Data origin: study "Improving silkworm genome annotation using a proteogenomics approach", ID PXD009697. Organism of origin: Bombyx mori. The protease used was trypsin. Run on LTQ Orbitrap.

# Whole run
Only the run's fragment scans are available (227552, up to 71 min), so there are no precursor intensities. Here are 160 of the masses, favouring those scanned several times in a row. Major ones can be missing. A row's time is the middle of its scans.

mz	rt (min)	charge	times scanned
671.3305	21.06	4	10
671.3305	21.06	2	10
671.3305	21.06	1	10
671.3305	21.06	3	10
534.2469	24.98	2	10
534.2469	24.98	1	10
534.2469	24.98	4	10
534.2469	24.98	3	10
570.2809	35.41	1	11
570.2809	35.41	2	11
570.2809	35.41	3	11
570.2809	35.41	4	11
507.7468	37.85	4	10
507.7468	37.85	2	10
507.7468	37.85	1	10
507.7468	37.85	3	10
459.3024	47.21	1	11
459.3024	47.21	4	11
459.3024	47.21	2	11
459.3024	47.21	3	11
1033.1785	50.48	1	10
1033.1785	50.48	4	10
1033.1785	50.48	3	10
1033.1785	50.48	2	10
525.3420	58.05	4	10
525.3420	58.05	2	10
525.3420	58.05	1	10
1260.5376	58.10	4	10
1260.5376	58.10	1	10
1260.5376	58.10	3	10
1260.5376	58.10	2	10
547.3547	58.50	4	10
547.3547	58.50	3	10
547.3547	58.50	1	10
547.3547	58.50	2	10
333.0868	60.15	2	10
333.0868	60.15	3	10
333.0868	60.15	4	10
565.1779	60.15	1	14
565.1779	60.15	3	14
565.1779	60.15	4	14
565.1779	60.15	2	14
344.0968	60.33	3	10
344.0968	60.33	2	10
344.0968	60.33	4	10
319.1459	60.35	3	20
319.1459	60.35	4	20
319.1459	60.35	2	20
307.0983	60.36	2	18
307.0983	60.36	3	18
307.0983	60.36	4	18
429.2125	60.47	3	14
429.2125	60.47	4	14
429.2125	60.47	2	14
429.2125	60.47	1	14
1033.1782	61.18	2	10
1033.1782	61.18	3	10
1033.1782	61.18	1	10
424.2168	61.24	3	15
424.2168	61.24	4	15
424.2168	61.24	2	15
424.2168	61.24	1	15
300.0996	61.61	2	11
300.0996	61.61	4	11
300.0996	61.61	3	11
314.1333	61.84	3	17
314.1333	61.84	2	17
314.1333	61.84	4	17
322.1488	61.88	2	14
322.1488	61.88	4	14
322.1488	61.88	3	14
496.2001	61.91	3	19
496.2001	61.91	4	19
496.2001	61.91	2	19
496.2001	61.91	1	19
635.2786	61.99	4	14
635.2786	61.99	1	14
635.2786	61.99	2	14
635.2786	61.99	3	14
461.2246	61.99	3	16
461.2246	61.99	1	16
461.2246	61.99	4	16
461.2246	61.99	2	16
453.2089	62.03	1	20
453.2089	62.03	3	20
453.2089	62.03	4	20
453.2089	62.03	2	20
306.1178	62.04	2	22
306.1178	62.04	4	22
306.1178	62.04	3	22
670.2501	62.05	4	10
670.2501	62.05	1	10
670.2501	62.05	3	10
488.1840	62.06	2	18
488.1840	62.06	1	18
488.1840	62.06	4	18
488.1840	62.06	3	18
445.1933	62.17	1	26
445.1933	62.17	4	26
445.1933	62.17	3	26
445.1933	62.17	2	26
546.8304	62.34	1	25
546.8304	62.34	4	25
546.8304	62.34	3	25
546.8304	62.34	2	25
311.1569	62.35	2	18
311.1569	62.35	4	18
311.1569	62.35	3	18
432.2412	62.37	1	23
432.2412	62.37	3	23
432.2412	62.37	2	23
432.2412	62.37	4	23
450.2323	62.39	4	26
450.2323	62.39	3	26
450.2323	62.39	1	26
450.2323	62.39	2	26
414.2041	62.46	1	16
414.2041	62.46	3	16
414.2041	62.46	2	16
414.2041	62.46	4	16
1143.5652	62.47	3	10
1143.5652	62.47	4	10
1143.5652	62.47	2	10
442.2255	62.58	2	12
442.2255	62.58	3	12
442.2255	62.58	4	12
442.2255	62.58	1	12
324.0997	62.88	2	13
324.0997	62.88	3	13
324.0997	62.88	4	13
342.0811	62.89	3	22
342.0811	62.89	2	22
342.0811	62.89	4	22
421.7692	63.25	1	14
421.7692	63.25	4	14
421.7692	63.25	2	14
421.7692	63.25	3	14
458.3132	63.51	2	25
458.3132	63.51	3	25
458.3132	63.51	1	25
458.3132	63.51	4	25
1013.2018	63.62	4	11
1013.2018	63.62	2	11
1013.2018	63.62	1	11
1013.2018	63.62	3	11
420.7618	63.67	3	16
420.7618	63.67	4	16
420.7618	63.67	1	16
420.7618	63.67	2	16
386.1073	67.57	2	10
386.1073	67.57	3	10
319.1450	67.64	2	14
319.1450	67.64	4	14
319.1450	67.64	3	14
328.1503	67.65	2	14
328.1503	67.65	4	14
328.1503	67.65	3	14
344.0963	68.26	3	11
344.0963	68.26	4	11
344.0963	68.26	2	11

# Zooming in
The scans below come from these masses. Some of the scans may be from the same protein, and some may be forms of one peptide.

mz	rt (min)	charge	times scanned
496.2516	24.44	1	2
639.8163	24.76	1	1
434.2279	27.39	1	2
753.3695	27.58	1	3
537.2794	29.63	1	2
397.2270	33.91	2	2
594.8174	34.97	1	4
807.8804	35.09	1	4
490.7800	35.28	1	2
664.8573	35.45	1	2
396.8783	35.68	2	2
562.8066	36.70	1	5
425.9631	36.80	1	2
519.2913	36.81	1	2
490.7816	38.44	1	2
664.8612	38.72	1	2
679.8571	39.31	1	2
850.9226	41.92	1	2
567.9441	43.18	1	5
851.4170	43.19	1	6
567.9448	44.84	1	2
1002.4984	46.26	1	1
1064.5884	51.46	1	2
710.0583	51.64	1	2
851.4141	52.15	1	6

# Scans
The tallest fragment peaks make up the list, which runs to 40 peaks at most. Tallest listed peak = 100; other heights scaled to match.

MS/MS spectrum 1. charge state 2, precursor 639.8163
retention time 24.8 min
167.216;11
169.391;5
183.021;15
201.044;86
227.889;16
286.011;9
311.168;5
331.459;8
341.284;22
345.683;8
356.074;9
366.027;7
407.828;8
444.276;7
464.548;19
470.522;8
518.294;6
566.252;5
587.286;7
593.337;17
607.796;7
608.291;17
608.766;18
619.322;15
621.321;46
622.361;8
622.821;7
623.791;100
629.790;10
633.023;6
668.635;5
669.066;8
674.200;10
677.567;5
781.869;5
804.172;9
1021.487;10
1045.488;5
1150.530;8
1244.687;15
Labelled peaks: 1021.487 (y9+), 1045.488 (b9+), 1150.530 (y10+)
Peptide: KQ[+0.9840]C[+58.0055]AAIEIQ[+0.9840]SK (50%)

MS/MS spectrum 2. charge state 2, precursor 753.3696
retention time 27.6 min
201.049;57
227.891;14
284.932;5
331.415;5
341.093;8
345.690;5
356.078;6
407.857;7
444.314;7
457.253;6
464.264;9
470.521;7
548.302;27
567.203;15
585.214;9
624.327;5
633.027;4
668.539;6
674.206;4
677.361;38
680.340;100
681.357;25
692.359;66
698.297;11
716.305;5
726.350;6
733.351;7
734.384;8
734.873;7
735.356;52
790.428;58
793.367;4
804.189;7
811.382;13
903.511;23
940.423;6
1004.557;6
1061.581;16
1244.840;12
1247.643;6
Labelled peaks: 548.302 (y6+), 585.214 (b6-H2O+), 624.327 (y13++), 680.340 (y14-NH3++), 698.297 (b7-H2O+), 716.305 (b7+), 790.428 (y8+), 811.382 (b8-H2O+), 903.511 (y9+), 940.423 (b9-H2O+), 1004.557 (y10+), 1061.581 (y11+), 1247.643 (y13+)
Peptide: Q(+0.98)EGQ(+0.98)GTIIEGSGTVK (85%)

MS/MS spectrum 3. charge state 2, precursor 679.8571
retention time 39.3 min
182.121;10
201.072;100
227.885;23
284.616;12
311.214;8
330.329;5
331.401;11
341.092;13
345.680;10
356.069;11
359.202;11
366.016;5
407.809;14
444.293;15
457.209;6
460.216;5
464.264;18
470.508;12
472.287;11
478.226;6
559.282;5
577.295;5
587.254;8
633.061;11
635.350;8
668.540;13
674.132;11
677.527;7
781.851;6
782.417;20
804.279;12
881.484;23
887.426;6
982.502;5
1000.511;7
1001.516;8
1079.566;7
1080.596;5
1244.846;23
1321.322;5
Labelled peaks: 359.202 (y3+), 460.216 (b5-H2O+), 472.287 (y4+), 478.226 (b5+), 559.282 (b6-H2O+), 577.295 (b6+), 635.350 (y5+), 782.417 (y6+), 881.484 (y7+), 887.426 (b8+), 982.502 (b9-H2O+), 1000.511 (b9+), 1001.516 (b9+ isotope)
Peptide: YASGVVFYLPSR (90%)

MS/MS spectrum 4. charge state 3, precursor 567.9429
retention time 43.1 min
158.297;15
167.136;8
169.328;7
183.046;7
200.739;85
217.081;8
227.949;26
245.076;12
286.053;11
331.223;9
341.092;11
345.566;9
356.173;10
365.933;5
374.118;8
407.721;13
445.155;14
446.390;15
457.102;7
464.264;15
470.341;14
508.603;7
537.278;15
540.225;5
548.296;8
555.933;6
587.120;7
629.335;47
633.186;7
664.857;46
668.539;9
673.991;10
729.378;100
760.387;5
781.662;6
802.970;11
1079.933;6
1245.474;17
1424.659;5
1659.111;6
Labelled peaks: 217.081 (a2+), 245.076 (b2+), 374.118 (b3+), 445.155 (b4+), 537.278 (y9++), 540.225 (b5-H2O+), 629.335 (y11++), 664.857 (y12++), 729.378 (y13++), 760.387 (y6+)
Peptide: N(+0.98)Q(+0.98)EAIAAEIGFFHPR (80%)

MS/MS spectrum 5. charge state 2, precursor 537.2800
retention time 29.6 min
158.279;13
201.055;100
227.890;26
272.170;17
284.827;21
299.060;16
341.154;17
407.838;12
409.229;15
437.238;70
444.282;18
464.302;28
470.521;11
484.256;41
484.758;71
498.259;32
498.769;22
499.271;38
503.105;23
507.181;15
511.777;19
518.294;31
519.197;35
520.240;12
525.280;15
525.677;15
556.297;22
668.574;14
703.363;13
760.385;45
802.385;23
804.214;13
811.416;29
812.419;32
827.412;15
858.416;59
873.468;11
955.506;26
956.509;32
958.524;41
Labelled peaks: 272.170 (y2+), 409.229 (y3+), 437.238 (y7++), 556.297 (y4+), 703.363 (y5+), 760.385 (y6+), 802.385 (b7+), 873.468 (y7+)
Peptide: AEIGFFHPR (99%)

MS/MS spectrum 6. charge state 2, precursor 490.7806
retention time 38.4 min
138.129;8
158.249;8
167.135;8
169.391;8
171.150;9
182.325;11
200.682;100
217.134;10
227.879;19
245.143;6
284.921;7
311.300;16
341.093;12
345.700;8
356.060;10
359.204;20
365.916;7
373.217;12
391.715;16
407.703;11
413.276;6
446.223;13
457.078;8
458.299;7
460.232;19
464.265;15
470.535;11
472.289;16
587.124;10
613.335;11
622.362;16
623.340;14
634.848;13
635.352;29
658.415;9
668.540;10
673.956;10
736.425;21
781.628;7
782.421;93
Against scan 3, the neutral mass is about 378.15 Da lighter. The peaks in common include scan 3's y3+, y4+, y5+ and y6+. Shifted by that mass: scan 3's b9+ to 622.362 (b5+ here).
Labelled peaks: 171.150 (a2+), 359.204 (y3+), 391.715 (y6++), 472.289 (y4+), 622.362 (b5+), 635.352 (y5+), 782.421 (y6+)
Peptide: VVFYLPSR (98%)

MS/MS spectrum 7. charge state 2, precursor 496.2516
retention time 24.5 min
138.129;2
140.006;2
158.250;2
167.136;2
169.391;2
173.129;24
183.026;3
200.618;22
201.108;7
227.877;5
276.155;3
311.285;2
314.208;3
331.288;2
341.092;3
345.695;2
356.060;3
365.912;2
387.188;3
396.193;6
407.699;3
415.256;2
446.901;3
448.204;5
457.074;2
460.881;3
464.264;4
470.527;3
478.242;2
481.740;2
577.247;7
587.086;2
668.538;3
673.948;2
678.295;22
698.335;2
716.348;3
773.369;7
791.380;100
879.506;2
Labelled peaks: 173.129 (a2+), 276.155 (y2+), 314.208 (b3+), 387.188 (y7-H2O++), 396.193 (y7++), 415.256 (b4+), 448.204 (y4+), 577.247 (y5+), 678.295 (y6+), 698.335 (b7-H2O+), 716.348 (b7+), 773.369 (y7-H2O+), 791.380 (y7+)
Peptide: TVLTEGN(+0.98)EK (98%)

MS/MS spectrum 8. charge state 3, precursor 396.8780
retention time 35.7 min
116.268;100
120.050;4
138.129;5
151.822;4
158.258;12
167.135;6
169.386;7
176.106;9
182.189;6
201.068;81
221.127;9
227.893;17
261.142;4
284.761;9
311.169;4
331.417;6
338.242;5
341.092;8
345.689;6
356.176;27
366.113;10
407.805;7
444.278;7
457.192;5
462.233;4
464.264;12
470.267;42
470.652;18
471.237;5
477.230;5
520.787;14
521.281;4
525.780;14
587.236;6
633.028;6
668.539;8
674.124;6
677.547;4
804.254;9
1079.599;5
Labelled peaks: no assignments
Peptide: not identified

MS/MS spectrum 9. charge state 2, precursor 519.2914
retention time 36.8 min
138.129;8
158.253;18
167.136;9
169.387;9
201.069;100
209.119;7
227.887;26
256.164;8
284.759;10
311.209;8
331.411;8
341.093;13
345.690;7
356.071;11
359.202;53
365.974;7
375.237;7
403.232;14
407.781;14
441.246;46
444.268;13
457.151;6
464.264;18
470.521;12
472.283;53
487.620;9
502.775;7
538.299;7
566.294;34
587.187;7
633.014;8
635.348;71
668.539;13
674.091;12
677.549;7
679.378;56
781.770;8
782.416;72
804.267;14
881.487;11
Compared with scan 6, the neutral mass is about 57.02 Da heavier. Recurring here: scan 6's y3+, y4+, y5+ and y6+. Shifted by that mass: scan 6's b5+ to 679.378 (b6+ here).
Labelled peaks: 256.164 (b3+), 359.202 (y3+), 375.237 (a4+), 403.232 (b4+), 441.246 (y7++), 472.283 (y4+), 538.299 (a5+), 566.294 (b5+), 635.348 (y5+), 679.378 (b6+), 782.416 (y6+), 881.487 (y7+)
Peptide: GVVFYLPSR (99%)

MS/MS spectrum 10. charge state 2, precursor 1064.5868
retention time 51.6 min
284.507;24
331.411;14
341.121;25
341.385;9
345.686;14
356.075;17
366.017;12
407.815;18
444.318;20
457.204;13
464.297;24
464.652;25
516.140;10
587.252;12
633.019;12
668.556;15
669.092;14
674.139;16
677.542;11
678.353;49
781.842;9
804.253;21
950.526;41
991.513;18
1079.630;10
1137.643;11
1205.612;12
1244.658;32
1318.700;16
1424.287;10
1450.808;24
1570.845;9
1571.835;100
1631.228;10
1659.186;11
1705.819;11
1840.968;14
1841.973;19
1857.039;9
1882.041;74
Labelled peaks: 678.353 (y6+), 950.526 (y18++), 991.513 (y9+), 1137.643 (b11+), 1205.612 (y11+), 1318.700 (y12+), 1450.808 (b14+), 1571.835 (y15+), 1840.968 (b18+), 1841.973 (b18+ isotope), 1882.041 (y18-H2O+)
Peptide: IDLSKPGVIVN(+0.98)VVN(+0.98)AGFDLR (90%)

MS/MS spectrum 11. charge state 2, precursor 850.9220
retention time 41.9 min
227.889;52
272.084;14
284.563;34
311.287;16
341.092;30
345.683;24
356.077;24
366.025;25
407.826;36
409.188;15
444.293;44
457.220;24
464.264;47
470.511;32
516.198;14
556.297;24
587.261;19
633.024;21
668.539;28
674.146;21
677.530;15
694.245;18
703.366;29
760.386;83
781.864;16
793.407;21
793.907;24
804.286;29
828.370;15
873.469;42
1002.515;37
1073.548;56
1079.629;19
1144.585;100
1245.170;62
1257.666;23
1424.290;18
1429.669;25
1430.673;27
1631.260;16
Against scan 5, this peptide measures about 627.28 Da heavier. Shared peaks include that scan's y4+, y5+, y6+ and y7+. Moved by the same mass: scan 5's b7+ to 1429.669 (b13+ here).
Labelled peaks: 556.297 (y4+), 703.366 (y5+), 760.386 (y6+), 793.407 (y14++), 793.907 (y14++ isotope), 828.370 (b8+), 873.469 (y7+), 1002.515 (y8+), 1073.548 (y9+), 1144.585 (y10+), 1257.666 (y11+), 1429.669 (b13+), 1430.673 (b13+ isotope)
Peptide: N(+0.98)QEAIAAEIGFFHPR (80%); alternatively NQ(+0.98)EAIAAEIGFFHPR (15%)

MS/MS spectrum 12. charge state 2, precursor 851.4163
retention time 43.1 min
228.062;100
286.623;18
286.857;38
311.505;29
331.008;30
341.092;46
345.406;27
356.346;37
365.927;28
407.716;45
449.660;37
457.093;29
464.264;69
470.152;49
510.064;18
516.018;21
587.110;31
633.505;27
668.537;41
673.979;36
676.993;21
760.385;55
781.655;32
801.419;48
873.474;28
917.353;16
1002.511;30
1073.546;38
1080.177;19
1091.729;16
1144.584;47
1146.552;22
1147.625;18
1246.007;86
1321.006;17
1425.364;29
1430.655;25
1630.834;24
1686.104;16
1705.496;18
Relative to scan 5, this peptide measures about 628.27 Da heavier. Shared peaks include scan 5's y6+ and y7+. Moved by the same mass: scan 5's b7+ to 1430.655 (b13+ here).
Labelled peaks: 760.385 (y6+), 873.474 (y7+), 1002.511 (y8+), 1073.546 (y9+), 1144.584 (y10+), 1430.655 (b13+)
Peptide: N(+0.98)Q(+0.98)EAIAAEIGFFHPR (75%); alternatively N(+0.98)QEAIAAEIGFFHPR via the M+1 peak (20%)

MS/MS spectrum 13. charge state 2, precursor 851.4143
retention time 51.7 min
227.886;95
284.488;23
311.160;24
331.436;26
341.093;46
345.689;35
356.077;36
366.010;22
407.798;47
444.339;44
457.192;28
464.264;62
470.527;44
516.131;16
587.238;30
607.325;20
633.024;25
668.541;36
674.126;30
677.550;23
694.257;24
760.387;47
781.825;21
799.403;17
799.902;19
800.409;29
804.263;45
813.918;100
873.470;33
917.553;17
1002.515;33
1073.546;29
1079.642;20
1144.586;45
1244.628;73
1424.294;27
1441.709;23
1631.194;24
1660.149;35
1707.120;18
Labelled peaks: 760.387 (y6+), 873.470 (y7+), 1002.515 (y8+), 1073.546 (y9+), 1144.586 (y10+)
Peptide: N(+0.98)Q(+0.98)EAIAAEIGFFHPR (60%); alternatively N(+0.98)QEAIAAEIGFFHPR via the M+1 peak (5%)

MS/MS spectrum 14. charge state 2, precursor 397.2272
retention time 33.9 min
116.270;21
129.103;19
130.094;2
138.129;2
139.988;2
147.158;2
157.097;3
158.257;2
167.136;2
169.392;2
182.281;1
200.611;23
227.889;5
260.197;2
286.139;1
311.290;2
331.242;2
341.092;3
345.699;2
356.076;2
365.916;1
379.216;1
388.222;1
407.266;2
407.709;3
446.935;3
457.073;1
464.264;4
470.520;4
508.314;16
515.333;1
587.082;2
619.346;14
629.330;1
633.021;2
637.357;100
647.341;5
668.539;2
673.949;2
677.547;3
Labelled peaks: 129.103 (a2+), 157.097 (b2+), 260.197 (y2+), 286.139 (b3+), 388.222 (precursor-H2O++), 407.266 (y3+), 508.314 (y4+), 619.346 (y5-H2O+), 629.330 (b6-H2O+), 637.357 (y5+), 647.341 (b6+)
Peptide: GVETFLK (99%)

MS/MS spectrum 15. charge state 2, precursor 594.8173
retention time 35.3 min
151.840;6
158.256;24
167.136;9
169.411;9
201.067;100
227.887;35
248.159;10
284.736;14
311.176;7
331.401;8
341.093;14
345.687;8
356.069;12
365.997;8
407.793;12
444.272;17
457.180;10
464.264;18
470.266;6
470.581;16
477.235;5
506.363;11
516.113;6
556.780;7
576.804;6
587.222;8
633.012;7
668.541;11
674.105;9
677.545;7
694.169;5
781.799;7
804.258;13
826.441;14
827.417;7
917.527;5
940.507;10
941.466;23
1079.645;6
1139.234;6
Labelled peaks: 248.159 (y2+), 477.235 (b4+), 826.441 (b7+), 827.417 (y7+), 940.507 (y8+), 941.466 (b8+)
Peptide: FTLDLHVN(+0.98)TK (55%)

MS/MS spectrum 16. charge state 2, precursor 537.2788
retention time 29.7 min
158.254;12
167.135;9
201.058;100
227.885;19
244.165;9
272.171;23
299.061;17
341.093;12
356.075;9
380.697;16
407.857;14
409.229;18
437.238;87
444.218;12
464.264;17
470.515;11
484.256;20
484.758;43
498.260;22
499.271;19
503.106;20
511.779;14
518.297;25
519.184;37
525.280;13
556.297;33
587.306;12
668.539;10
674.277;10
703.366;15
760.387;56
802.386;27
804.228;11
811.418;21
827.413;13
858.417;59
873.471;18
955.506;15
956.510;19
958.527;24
The same precursor as scan 5 and at about the same time. Recurring here: that scan's b7+, y2+, y3+, y4+, y5+, y6+, y7+ and y7++.
Labelled peaks: 272.171 (y2+), 380.697 (y6++), 409.229 (y3+), 437.238 (y7++), 556.297 (y4+), 703.366 (y5+), 760.387 (y6+), 802.386 (b7+), 873.471 (y7+)
Peptide: AEIGFFHPR (99%)

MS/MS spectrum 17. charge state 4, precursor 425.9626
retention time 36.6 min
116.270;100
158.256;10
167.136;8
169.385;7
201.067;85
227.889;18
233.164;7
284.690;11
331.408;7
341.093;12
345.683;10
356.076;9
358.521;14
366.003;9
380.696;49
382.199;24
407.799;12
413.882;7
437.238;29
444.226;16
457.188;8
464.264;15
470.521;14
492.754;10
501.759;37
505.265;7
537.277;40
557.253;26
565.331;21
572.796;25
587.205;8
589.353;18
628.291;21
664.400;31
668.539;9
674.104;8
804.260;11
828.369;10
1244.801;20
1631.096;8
Labelled peaks: 358.521 (y9+++), 380.696 (y6++), 382.199 (y10+++), 437.238 (y7++), 492.754 (y8-H2O++), 501.759 (y8++), 537.277 (y9++), 557.253 (b5+), 572.796 (y10++), 628.291 (b6+), 828.369 (b8+)
Peptide: N(+0.98)QEAIAAEIGFFHPR (55%); alternatively NQ(+0.98)EAIAAEIGFFHPR (25%)

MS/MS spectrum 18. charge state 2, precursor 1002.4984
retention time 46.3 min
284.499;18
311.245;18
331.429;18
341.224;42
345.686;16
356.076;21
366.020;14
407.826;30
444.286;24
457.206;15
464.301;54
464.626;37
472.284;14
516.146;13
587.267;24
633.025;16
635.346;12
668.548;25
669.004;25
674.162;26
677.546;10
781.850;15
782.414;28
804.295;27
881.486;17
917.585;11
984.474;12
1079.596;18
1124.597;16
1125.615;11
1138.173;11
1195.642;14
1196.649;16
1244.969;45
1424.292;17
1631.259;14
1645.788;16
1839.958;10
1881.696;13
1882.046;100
Relative to scan 3, this peptide measures about 645.28 Da heavier. Recurring here: scan 3's y4+, y5+, y6+ and y7+. Moved by the same mass: scan 3's b9+ to 1645.788 (b15+ here).
Labelled peaks: 457.206 (b4-H2O+), 472.284 (y4+), 635.346 (y5+), 782.414 (y6+), 881.486 (y7+), 1124.597 (y10+), 1195.642 (y11+), 1196.649 (y11+ isotope), 1645.788 (b15+)
Peptide: TPEFGNYASGVVFYLPSR (90%)

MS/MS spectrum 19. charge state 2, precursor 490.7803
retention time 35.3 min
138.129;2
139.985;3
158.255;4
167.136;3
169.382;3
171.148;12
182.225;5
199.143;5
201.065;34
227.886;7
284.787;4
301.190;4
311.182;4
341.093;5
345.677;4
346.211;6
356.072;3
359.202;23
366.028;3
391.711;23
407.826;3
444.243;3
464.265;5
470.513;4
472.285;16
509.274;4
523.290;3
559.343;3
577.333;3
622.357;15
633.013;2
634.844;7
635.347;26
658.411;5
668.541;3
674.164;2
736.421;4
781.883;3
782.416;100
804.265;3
Same precursor as scan 6, but 3 min earlier. Shared peaks include scan 6's b5+, y3+, y4+, y5+, y6+ and y6++.
Labelled peaks: 171.148 (a2+), 199.143 (b2+), 346.211 (b3+), 359.202 (y3+), 391.711 (y6++), 472.285 (y4+), 509.274 (b4+), 523.290 (int(VFYL)), 622.357 (b5+), 635.347 (y5+), 782.416 (y6+)
Peptide: VVFYLPSR (95%)

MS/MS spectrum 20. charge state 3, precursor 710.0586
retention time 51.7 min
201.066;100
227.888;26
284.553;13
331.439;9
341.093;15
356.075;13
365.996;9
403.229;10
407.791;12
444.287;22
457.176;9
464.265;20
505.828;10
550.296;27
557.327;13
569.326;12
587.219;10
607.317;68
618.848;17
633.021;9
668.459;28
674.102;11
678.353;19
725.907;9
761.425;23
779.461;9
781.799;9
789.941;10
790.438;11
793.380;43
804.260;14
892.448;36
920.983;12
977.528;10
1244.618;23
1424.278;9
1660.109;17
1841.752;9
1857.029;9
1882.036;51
Labelled peaks: 403.229 (y3+), 550.296 (y4+), 557.327 (b5+), 569.326 (b11++), 607.317 (y5+), 678.353 (y6+), 725.907 (b14++), 761.425 (b15++), 789.941 (b16++), 790.438 (b16++ isotope), 793.380 (y7+), 892.448 (y8+), 920.983 (b18++), 977.528 (b19++), 1882.036 (y18-H2O+)
Peptide: IDLSKPGVIVN(+0.98)VVN(+0.98)AGFDLR (85%)

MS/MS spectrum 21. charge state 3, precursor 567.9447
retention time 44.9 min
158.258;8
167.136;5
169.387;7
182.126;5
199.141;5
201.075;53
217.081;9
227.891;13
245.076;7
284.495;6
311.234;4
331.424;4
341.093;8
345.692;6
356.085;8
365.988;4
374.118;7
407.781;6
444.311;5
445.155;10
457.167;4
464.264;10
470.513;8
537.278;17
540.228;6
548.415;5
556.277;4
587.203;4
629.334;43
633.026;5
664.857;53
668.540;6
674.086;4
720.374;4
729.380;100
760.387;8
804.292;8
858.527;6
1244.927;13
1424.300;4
Labelled peaks: 217.081 (a2+), 245.076 (b2+), 374.118 (b3+), 445.155 (b4+), 537.278 (y9++), 540.228 (b5-H2O+), 629.334 (y11++), 664.857 (y12++), 720.374 (y13-H2O++), 729.380 (y13++), 760.387 (y6+)
Peptide: N(+0.98)Q(+0.98)EAIAAEIGFFHPR (85%)

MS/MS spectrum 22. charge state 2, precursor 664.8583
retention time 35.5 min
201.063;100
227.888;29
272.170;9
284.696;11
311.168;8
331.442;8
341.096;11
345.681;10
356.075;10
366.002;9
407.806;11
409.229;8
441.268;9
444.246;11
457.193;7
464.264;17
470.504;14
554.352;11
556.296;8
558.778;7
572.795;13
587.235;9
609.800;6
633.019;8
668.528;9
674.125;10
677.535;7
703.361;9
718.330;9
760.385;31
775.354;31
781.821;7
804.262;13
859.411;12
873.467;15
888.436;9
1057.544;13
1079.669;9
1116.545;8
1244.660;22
Relative to scan 5, this peptide measures about 255.16 Da heavier. Shared peaks include scan 5's y2+, y3+, y4+, y5+, y6+ and y7+. Shifted by that mass: scan 5's b7+ to 1057.544 (b10+ here).
Labelled peaks: 272.170 (y2+), 409.229 (y3+), 556.296 (y4+), 572.795 (y10++), 703.361 (y5+), 760.385 (y6+), 873.467 (y7+), 1057.544 (b10+)
Peptide: AIAAEIGFFHPR (99%)

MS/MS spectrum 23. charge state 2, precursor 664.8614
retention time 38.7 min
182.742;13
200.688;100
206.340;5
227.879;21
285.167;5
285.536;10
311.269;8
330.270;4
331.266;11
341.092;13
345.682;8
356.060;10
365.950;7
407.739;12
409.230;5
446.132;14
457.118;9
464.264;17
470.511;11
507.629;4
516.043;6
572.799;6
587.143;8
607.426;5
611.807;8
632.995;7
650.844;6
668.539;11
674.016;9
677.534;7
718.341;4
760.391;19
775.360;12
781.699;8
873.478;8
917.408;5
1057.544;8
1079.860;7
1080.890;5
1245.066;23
Same precursor as scan 22, but 3 min later. Shared peaks include that scan's b10+, y3+, y6+, y7+ and y10++.
Labelled peaks: 409.230 (y3+), 572.799 (y10++), 760.391 (y6+), 873.478 (y7+), 1057.544 (b10+)
Peptide: AIAAEIGFFHPR (85%)

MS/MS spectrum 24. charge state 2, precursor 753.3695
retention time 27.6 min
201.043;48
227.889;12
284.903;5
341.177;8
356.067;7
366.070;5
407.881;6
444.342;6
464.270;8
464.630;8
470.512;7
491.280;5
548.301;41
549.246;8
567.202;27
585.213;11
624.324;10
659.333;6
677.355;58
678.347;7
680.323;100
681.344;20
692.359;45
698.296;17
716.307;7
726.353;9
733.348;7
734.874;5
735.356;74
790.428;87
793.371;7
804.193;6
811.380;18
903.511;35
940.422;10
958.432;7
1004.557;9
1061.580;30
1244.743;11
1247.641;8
The same precursor as scan 2 and at about the same time. Shared peaks include that scan's b7+, y6+, y8+, y9+, y10+, y11+, y13+ and y13++.
Labelled peaks: 491.280 (y5+), 548.301 (y6+), 585.213 (b6-H2O+), 624.324 (y13++), 659.333 (y7-H2O+), 698.296 (b7-H2O+), 716.307 (b7+), 790.428 (y8+), 811.380 (b8-H2O+), 903.511 (y9+), 940.422 (b9-H2O+), 958.432 (b9+), 1004.557 (y10+), 1061.580 (y11+), 1247.641 (y13+)
Peptide: Q(+0.98)EGQ(+0.98)GTIIEGSGTVK (98%)

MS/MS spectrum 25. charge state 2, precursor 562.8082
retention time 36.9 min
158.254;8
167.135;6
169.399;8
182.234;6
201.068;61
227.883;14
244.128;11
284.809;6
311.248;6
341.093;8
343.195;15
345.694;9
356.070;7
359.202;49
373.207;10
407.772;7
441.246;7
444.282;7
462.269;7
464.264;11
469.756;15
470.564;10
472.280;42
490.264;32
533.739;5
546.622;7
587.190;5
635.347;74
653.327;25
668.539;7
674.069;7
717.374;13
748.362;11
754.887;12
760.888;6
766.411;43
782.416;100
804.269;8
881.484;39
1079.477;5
Against scan 9, the neutral mass is about 87.03 Da heavier. The peaks in common include scan 9's y3+, y5+, y6+, y7+ and y7++. Shifted by that mass: scan 9's b3+ to 343.195 (b4+ here), b4+ to 490.264 (b5+ here), b5+ to 653.327 (b6+ here), b6+ to 766.411 (b7+ here).
Labelled peaks: 244.128 (b3+), 343.195 (b4+), 359.202 (y3+), 441.246 (y7++), 462.269 (a5+), 490.264 (b5+), 635.347 (y5+), 653.327 (b6+), 766.411 (b7+), 782.416 (y6+), 881.484 (y7+)
Peptide: SGVVFYLPSR (99%)

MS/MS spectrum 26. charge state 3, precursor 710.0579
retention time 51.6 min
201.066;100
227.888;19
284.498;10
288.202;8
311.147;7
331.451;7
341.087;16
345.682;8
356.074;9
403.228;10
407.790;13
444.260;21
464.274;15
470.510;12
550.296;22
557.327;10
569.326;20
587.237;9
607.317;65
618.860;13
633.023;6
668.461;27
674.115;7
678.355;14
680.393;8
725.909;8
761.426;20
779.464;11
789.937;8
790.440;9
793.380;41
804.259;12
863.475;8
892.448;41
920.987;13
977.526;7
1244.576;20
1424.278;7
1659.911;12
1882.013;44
The same precursor as scan 20 and at about the same time. Shared peaks include that scan's b18++, b19++, y3+, y4+, y5+, y6+, y7+ and y8+.
Labelled peaks: 288.202 (y2+), 403.228 (y3+), 550.296 (y4+), 557.327 (b5+), 569.326 (b11++), 607.317 (y5+), 618.860 (b12++), 678.355 (y6+), 725.909 (b14++), 761.426 (b15++), 789.937 (b16++), 790.440 (b16++ isotope), 793.380 (y7+), 863.475 (b17++), 892.448 (y8+), 920.987 (b18++), 977.526 (b19++)
Peptide: IDLSKPGVIVN(+0.98)VVN(+0.98)AGFDLR (80%)

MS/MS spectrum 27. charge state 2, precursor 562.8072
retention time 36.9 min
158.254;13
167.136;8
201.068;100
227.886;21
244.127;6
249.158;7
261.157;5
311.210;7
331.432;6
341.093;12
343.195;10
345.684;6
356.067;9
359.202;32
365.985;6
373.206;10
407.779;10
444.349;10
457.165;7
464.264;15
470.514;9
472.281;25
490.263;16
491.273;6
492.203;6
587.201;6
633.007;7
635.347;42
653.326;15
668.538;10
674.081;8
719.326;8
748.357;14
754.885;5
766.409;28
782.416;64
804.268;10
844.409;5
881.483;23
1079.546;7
The same precursor as scan 25 and at about the same time. Shared peaks include scan 25's b4+, b5+, b6+, b7+, y3+, y5+, y6+ and y7+.
Labelled peaks: 244.127 (b3+), 343.195 (b4+), 359.202 (y3+), 472.281 (y4+), 490.263 (b5+), 635.347 (y5+), 653.326 (b6+), 766.409 (b7+), 782.416 (y6+), 881.483 (y7+)
Peptide: SGVVFYLPSR (99%)

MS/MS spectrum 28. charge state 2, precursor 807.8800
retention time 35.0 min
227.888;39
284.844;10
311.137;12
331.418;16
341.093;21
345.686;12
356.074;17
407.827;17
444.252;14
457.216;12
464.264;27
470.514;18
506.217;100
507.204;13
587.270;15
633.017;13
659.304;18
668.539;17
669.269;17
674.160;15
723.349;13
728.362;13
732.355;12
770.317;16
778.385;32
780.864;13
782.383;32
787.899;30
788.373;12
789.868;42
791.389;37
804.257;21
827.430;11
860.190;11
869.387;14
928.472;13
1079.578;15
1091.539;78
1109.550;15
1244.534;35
Labelled peaks: 669.269 (y6+), 728.362 (b7-H2O+), 770.317 (y7+), 827.430 (b8-H2O+), 869.387 (y8+), 928.472 (b9-H2O+), 1091.539 (b10-H2O+), 1109.550 (b10+)
Peptide: VMALETTVTYPTSSD (90%)

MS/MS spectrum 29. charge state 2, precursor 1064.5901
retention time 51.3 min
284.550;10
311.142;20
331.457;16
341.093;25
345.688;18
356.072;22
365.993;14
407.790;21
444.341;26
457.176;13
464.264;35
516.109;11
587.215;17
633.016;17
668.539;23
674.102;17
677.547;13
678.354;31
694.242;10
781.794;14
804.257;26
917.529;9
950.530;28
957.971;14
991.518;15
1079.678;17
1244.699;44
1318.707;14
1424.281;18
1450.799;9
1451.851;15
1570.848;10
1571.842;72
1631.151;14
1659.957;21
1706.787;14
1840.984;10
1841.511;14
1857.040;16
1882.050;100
Same precursor as scan 10 and at about the same time. Shared peaks include scan 10's b14+, b18+, y6+, y9+, y12+, y15+ and y18++.
Labelled peaks: 678.354 (y6+), 950.530 (y18++), 991.518 (y9+), 1318.707 (y12+), 1450.799 (b14+), 1571.842 (y15+), 1840.984 (b18+), 1882.050 (y18-H2O+)
Peptide: IDLSKPGVIVN(+0.98)VVN(+0.98)AGFDLR (60%)

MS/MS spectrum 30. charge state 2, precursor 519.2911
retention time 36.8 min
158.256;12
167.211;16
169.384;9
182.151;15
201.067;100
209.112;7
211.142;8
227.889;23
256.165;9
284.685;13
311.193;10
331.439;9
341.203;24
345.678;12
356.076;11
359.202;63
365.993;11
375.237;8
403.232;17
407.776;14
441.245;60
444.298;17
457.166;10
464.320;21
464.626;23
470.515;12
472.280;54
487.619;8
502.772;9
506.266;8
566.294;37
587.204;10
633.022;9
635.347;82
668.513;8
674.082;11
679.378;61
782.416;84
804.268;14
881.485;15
Same precursor as scan 9 and at about the same time. The peaks in common include scan 9's b5+, b6+, y3+, y4+, y5+, y6+, y7+ and y7++.
Labelled peaks: 211.142 (int(LP)), 256.165 (b3+), 359.202 (y3+), 375.237 (a4+), 403.232 (b4+), 441.245 (y7++), 472.280 (y4+), 566.294 (b5+), 635.347 (y5+), 679.378 (b6+), 782.416 (y6+), 881.485 (y7+)
Peptide: GVVFYLPSR (99%)

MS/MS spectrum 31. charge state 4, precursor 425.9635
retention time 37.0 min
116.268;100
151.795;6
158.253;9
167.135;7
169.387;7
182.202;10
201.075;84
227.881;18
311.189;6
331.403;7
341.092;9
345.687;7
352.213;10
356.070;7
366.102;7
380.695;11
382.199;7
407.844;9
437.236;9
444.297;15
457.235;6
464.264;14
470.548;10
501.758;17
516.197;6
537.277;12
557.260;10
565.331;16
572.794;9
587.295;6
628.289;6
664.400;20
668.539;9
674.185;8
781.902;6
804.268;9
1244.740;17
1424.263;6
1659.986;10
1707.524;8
Labelled peaks: 380.695 (y6++), 382.199 (y10+++), 437.236 (y7++), 501.758 (y8++), 537.277 (y9++), 572.794 (y10++), 628.289 (b6+)
Peptide: N(+0.98)QEAIAAEIGFFHPR (55%); alternatively NQ(+0.98)EAIAAEIGFFHPR (30%)

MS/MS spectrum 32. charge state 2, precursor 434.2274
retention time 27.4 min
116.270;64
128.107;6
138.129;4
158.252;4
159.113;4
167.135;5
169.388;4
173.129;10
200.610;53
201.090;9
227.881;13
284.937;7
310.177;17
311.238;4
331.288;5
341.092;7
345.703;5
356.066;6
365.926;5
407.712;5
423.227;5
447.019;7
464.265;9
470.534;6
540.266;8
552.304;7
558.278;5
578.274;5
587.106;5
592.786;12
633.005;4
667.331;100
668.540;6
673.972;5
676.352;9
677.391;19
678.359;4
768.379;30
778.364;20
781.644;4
Labelled peaks: 173.129 (a2+), 310.177 (y2+), 540.266 (b5-H2O+), 552.304 (y4+), 558.278 (b5+), 667.331 (y5+), 768.379 (y6+)
Peptide: VTN(+0.98)LEYK (95%)

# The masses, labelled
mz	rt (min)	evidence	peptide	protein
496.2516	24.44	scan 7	TVLTEGN(+0.98)EK	Apolipophorins (A0A8R2AHC4)
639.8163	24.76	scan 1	KQ[+0.9840]C[+58.0055]AAIEIQ[+0.9840]SK (uncertain)	Apolipophorins (A0A8R2AHC4), if the peptide is right
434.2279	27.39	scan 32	VTN(+0.98)LEYK	Apolipophorins (A0A8R2AHC4)
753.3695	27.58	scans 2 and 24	Q(+0.98)EGQ(+0.98)GTIIEGSGTVK	Apolipophorins (A0A8R2AHC4)
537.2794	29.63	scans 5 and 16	AEIGFFHPR	Apolipophorins (A0A8R2AHC4)
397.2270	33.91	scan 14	GVETFLK	Apolipophorins (A0A8R2AHC4)
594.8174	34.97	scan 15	FTLDLHVN(+0.98)TK (uncertain)	Apolipophorins (A0A8R2AHC4), if the peptide is right
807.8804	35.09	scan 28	VMALETTVTYPTSSD	Apolipophorins (A0A8R2AHC4)
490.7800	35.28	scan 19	VVFYLPSR	Apolipophorins (A0A8R2AHC4)
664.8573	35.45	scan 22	AIAAEIGFFHPR	Apolipophorins (A0A8R2AHC4)
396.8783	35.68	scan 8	unknown	-
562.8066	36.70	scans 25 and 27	SGVVFYLPSR	Apolipophorins (A0A8R2AHC4)
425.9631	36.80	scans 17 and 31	N(+0.98)QEAIAAEIGFFHPR (uncertain)	Apolipophorins (A0A8R2AHC4), if the peptide is right
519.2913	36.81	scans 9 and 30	GVVFYLPSR	Apolipophorins (A0A8R2AHC4)
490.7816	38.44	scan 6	VVFYLPSR	Apolipophorins (A0A8R2AHC4)
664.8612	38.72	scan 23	AIAAEIGFFHPR	Apolipophorins (A0A8R2AHC4)
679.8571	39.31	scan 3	YASGVVFYLPSR	Apolipophorins (A0A8R2AHC4)
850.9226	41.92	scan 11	N(+0.98)QEAIAAEIGFFHPR (site uncertain)	Apolipophorins (A0A8R2AHC4)
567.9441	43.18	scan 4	N(+0.98)Q(+0.98)EAIAAEIGFFHPR (uncertain)	Apolipophorins (A0A8R2AHC4), if the peptide is right
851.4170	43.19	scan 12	N(+0.98)Q(+0.98)EAIAAEIGFFHPR (uncertain)	Apolipophorins (A0A8R2AHC4)
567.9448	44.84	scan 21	N(+0.98)Q(+0.98)EAIAAEIGFFHPR	Apolipophorins (A0A8R2AHC4)
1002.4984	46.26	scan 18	TPEFGNYASGVVFYLPSR	Apolipophorins (A0A8R2AHC4)
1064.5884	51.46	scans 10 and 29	IDLSKPGVIVN(+0.98)VVN(+0.98)AGFDLR	Apolipophorins (A0A8R2AHC4)
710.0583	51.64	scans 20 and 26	IDLSKPGVIVN(+0.98)VVN(+0.98)AGFDLR	Apolipophorins (A0A8R2AHC4)
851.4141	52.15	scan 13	N(+0.98)Q(+0.98)EAIAAEIGFFHPR (uncertain)	Apolipophorins (A0A8R2AHC4), if the peptide is right

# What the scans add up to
- Scans 2, 3, 5, 6, 7, 9, 10, 11, 12, 14, 16, 18, 19, 20, 21, 22, 23, 24, 25, 27, 28, 30, 31 and 32: 14 peptides of Apolipophorins (A0A8R2AHC4). These scans cover residues 1988-2002, 2017-2032, 2046-2052, 2073-2092, 2136-2168 and 2203-2217 of its 3317 residues. Scans 1, 4, 13, 15, 17, 26 and 29 may belong here too.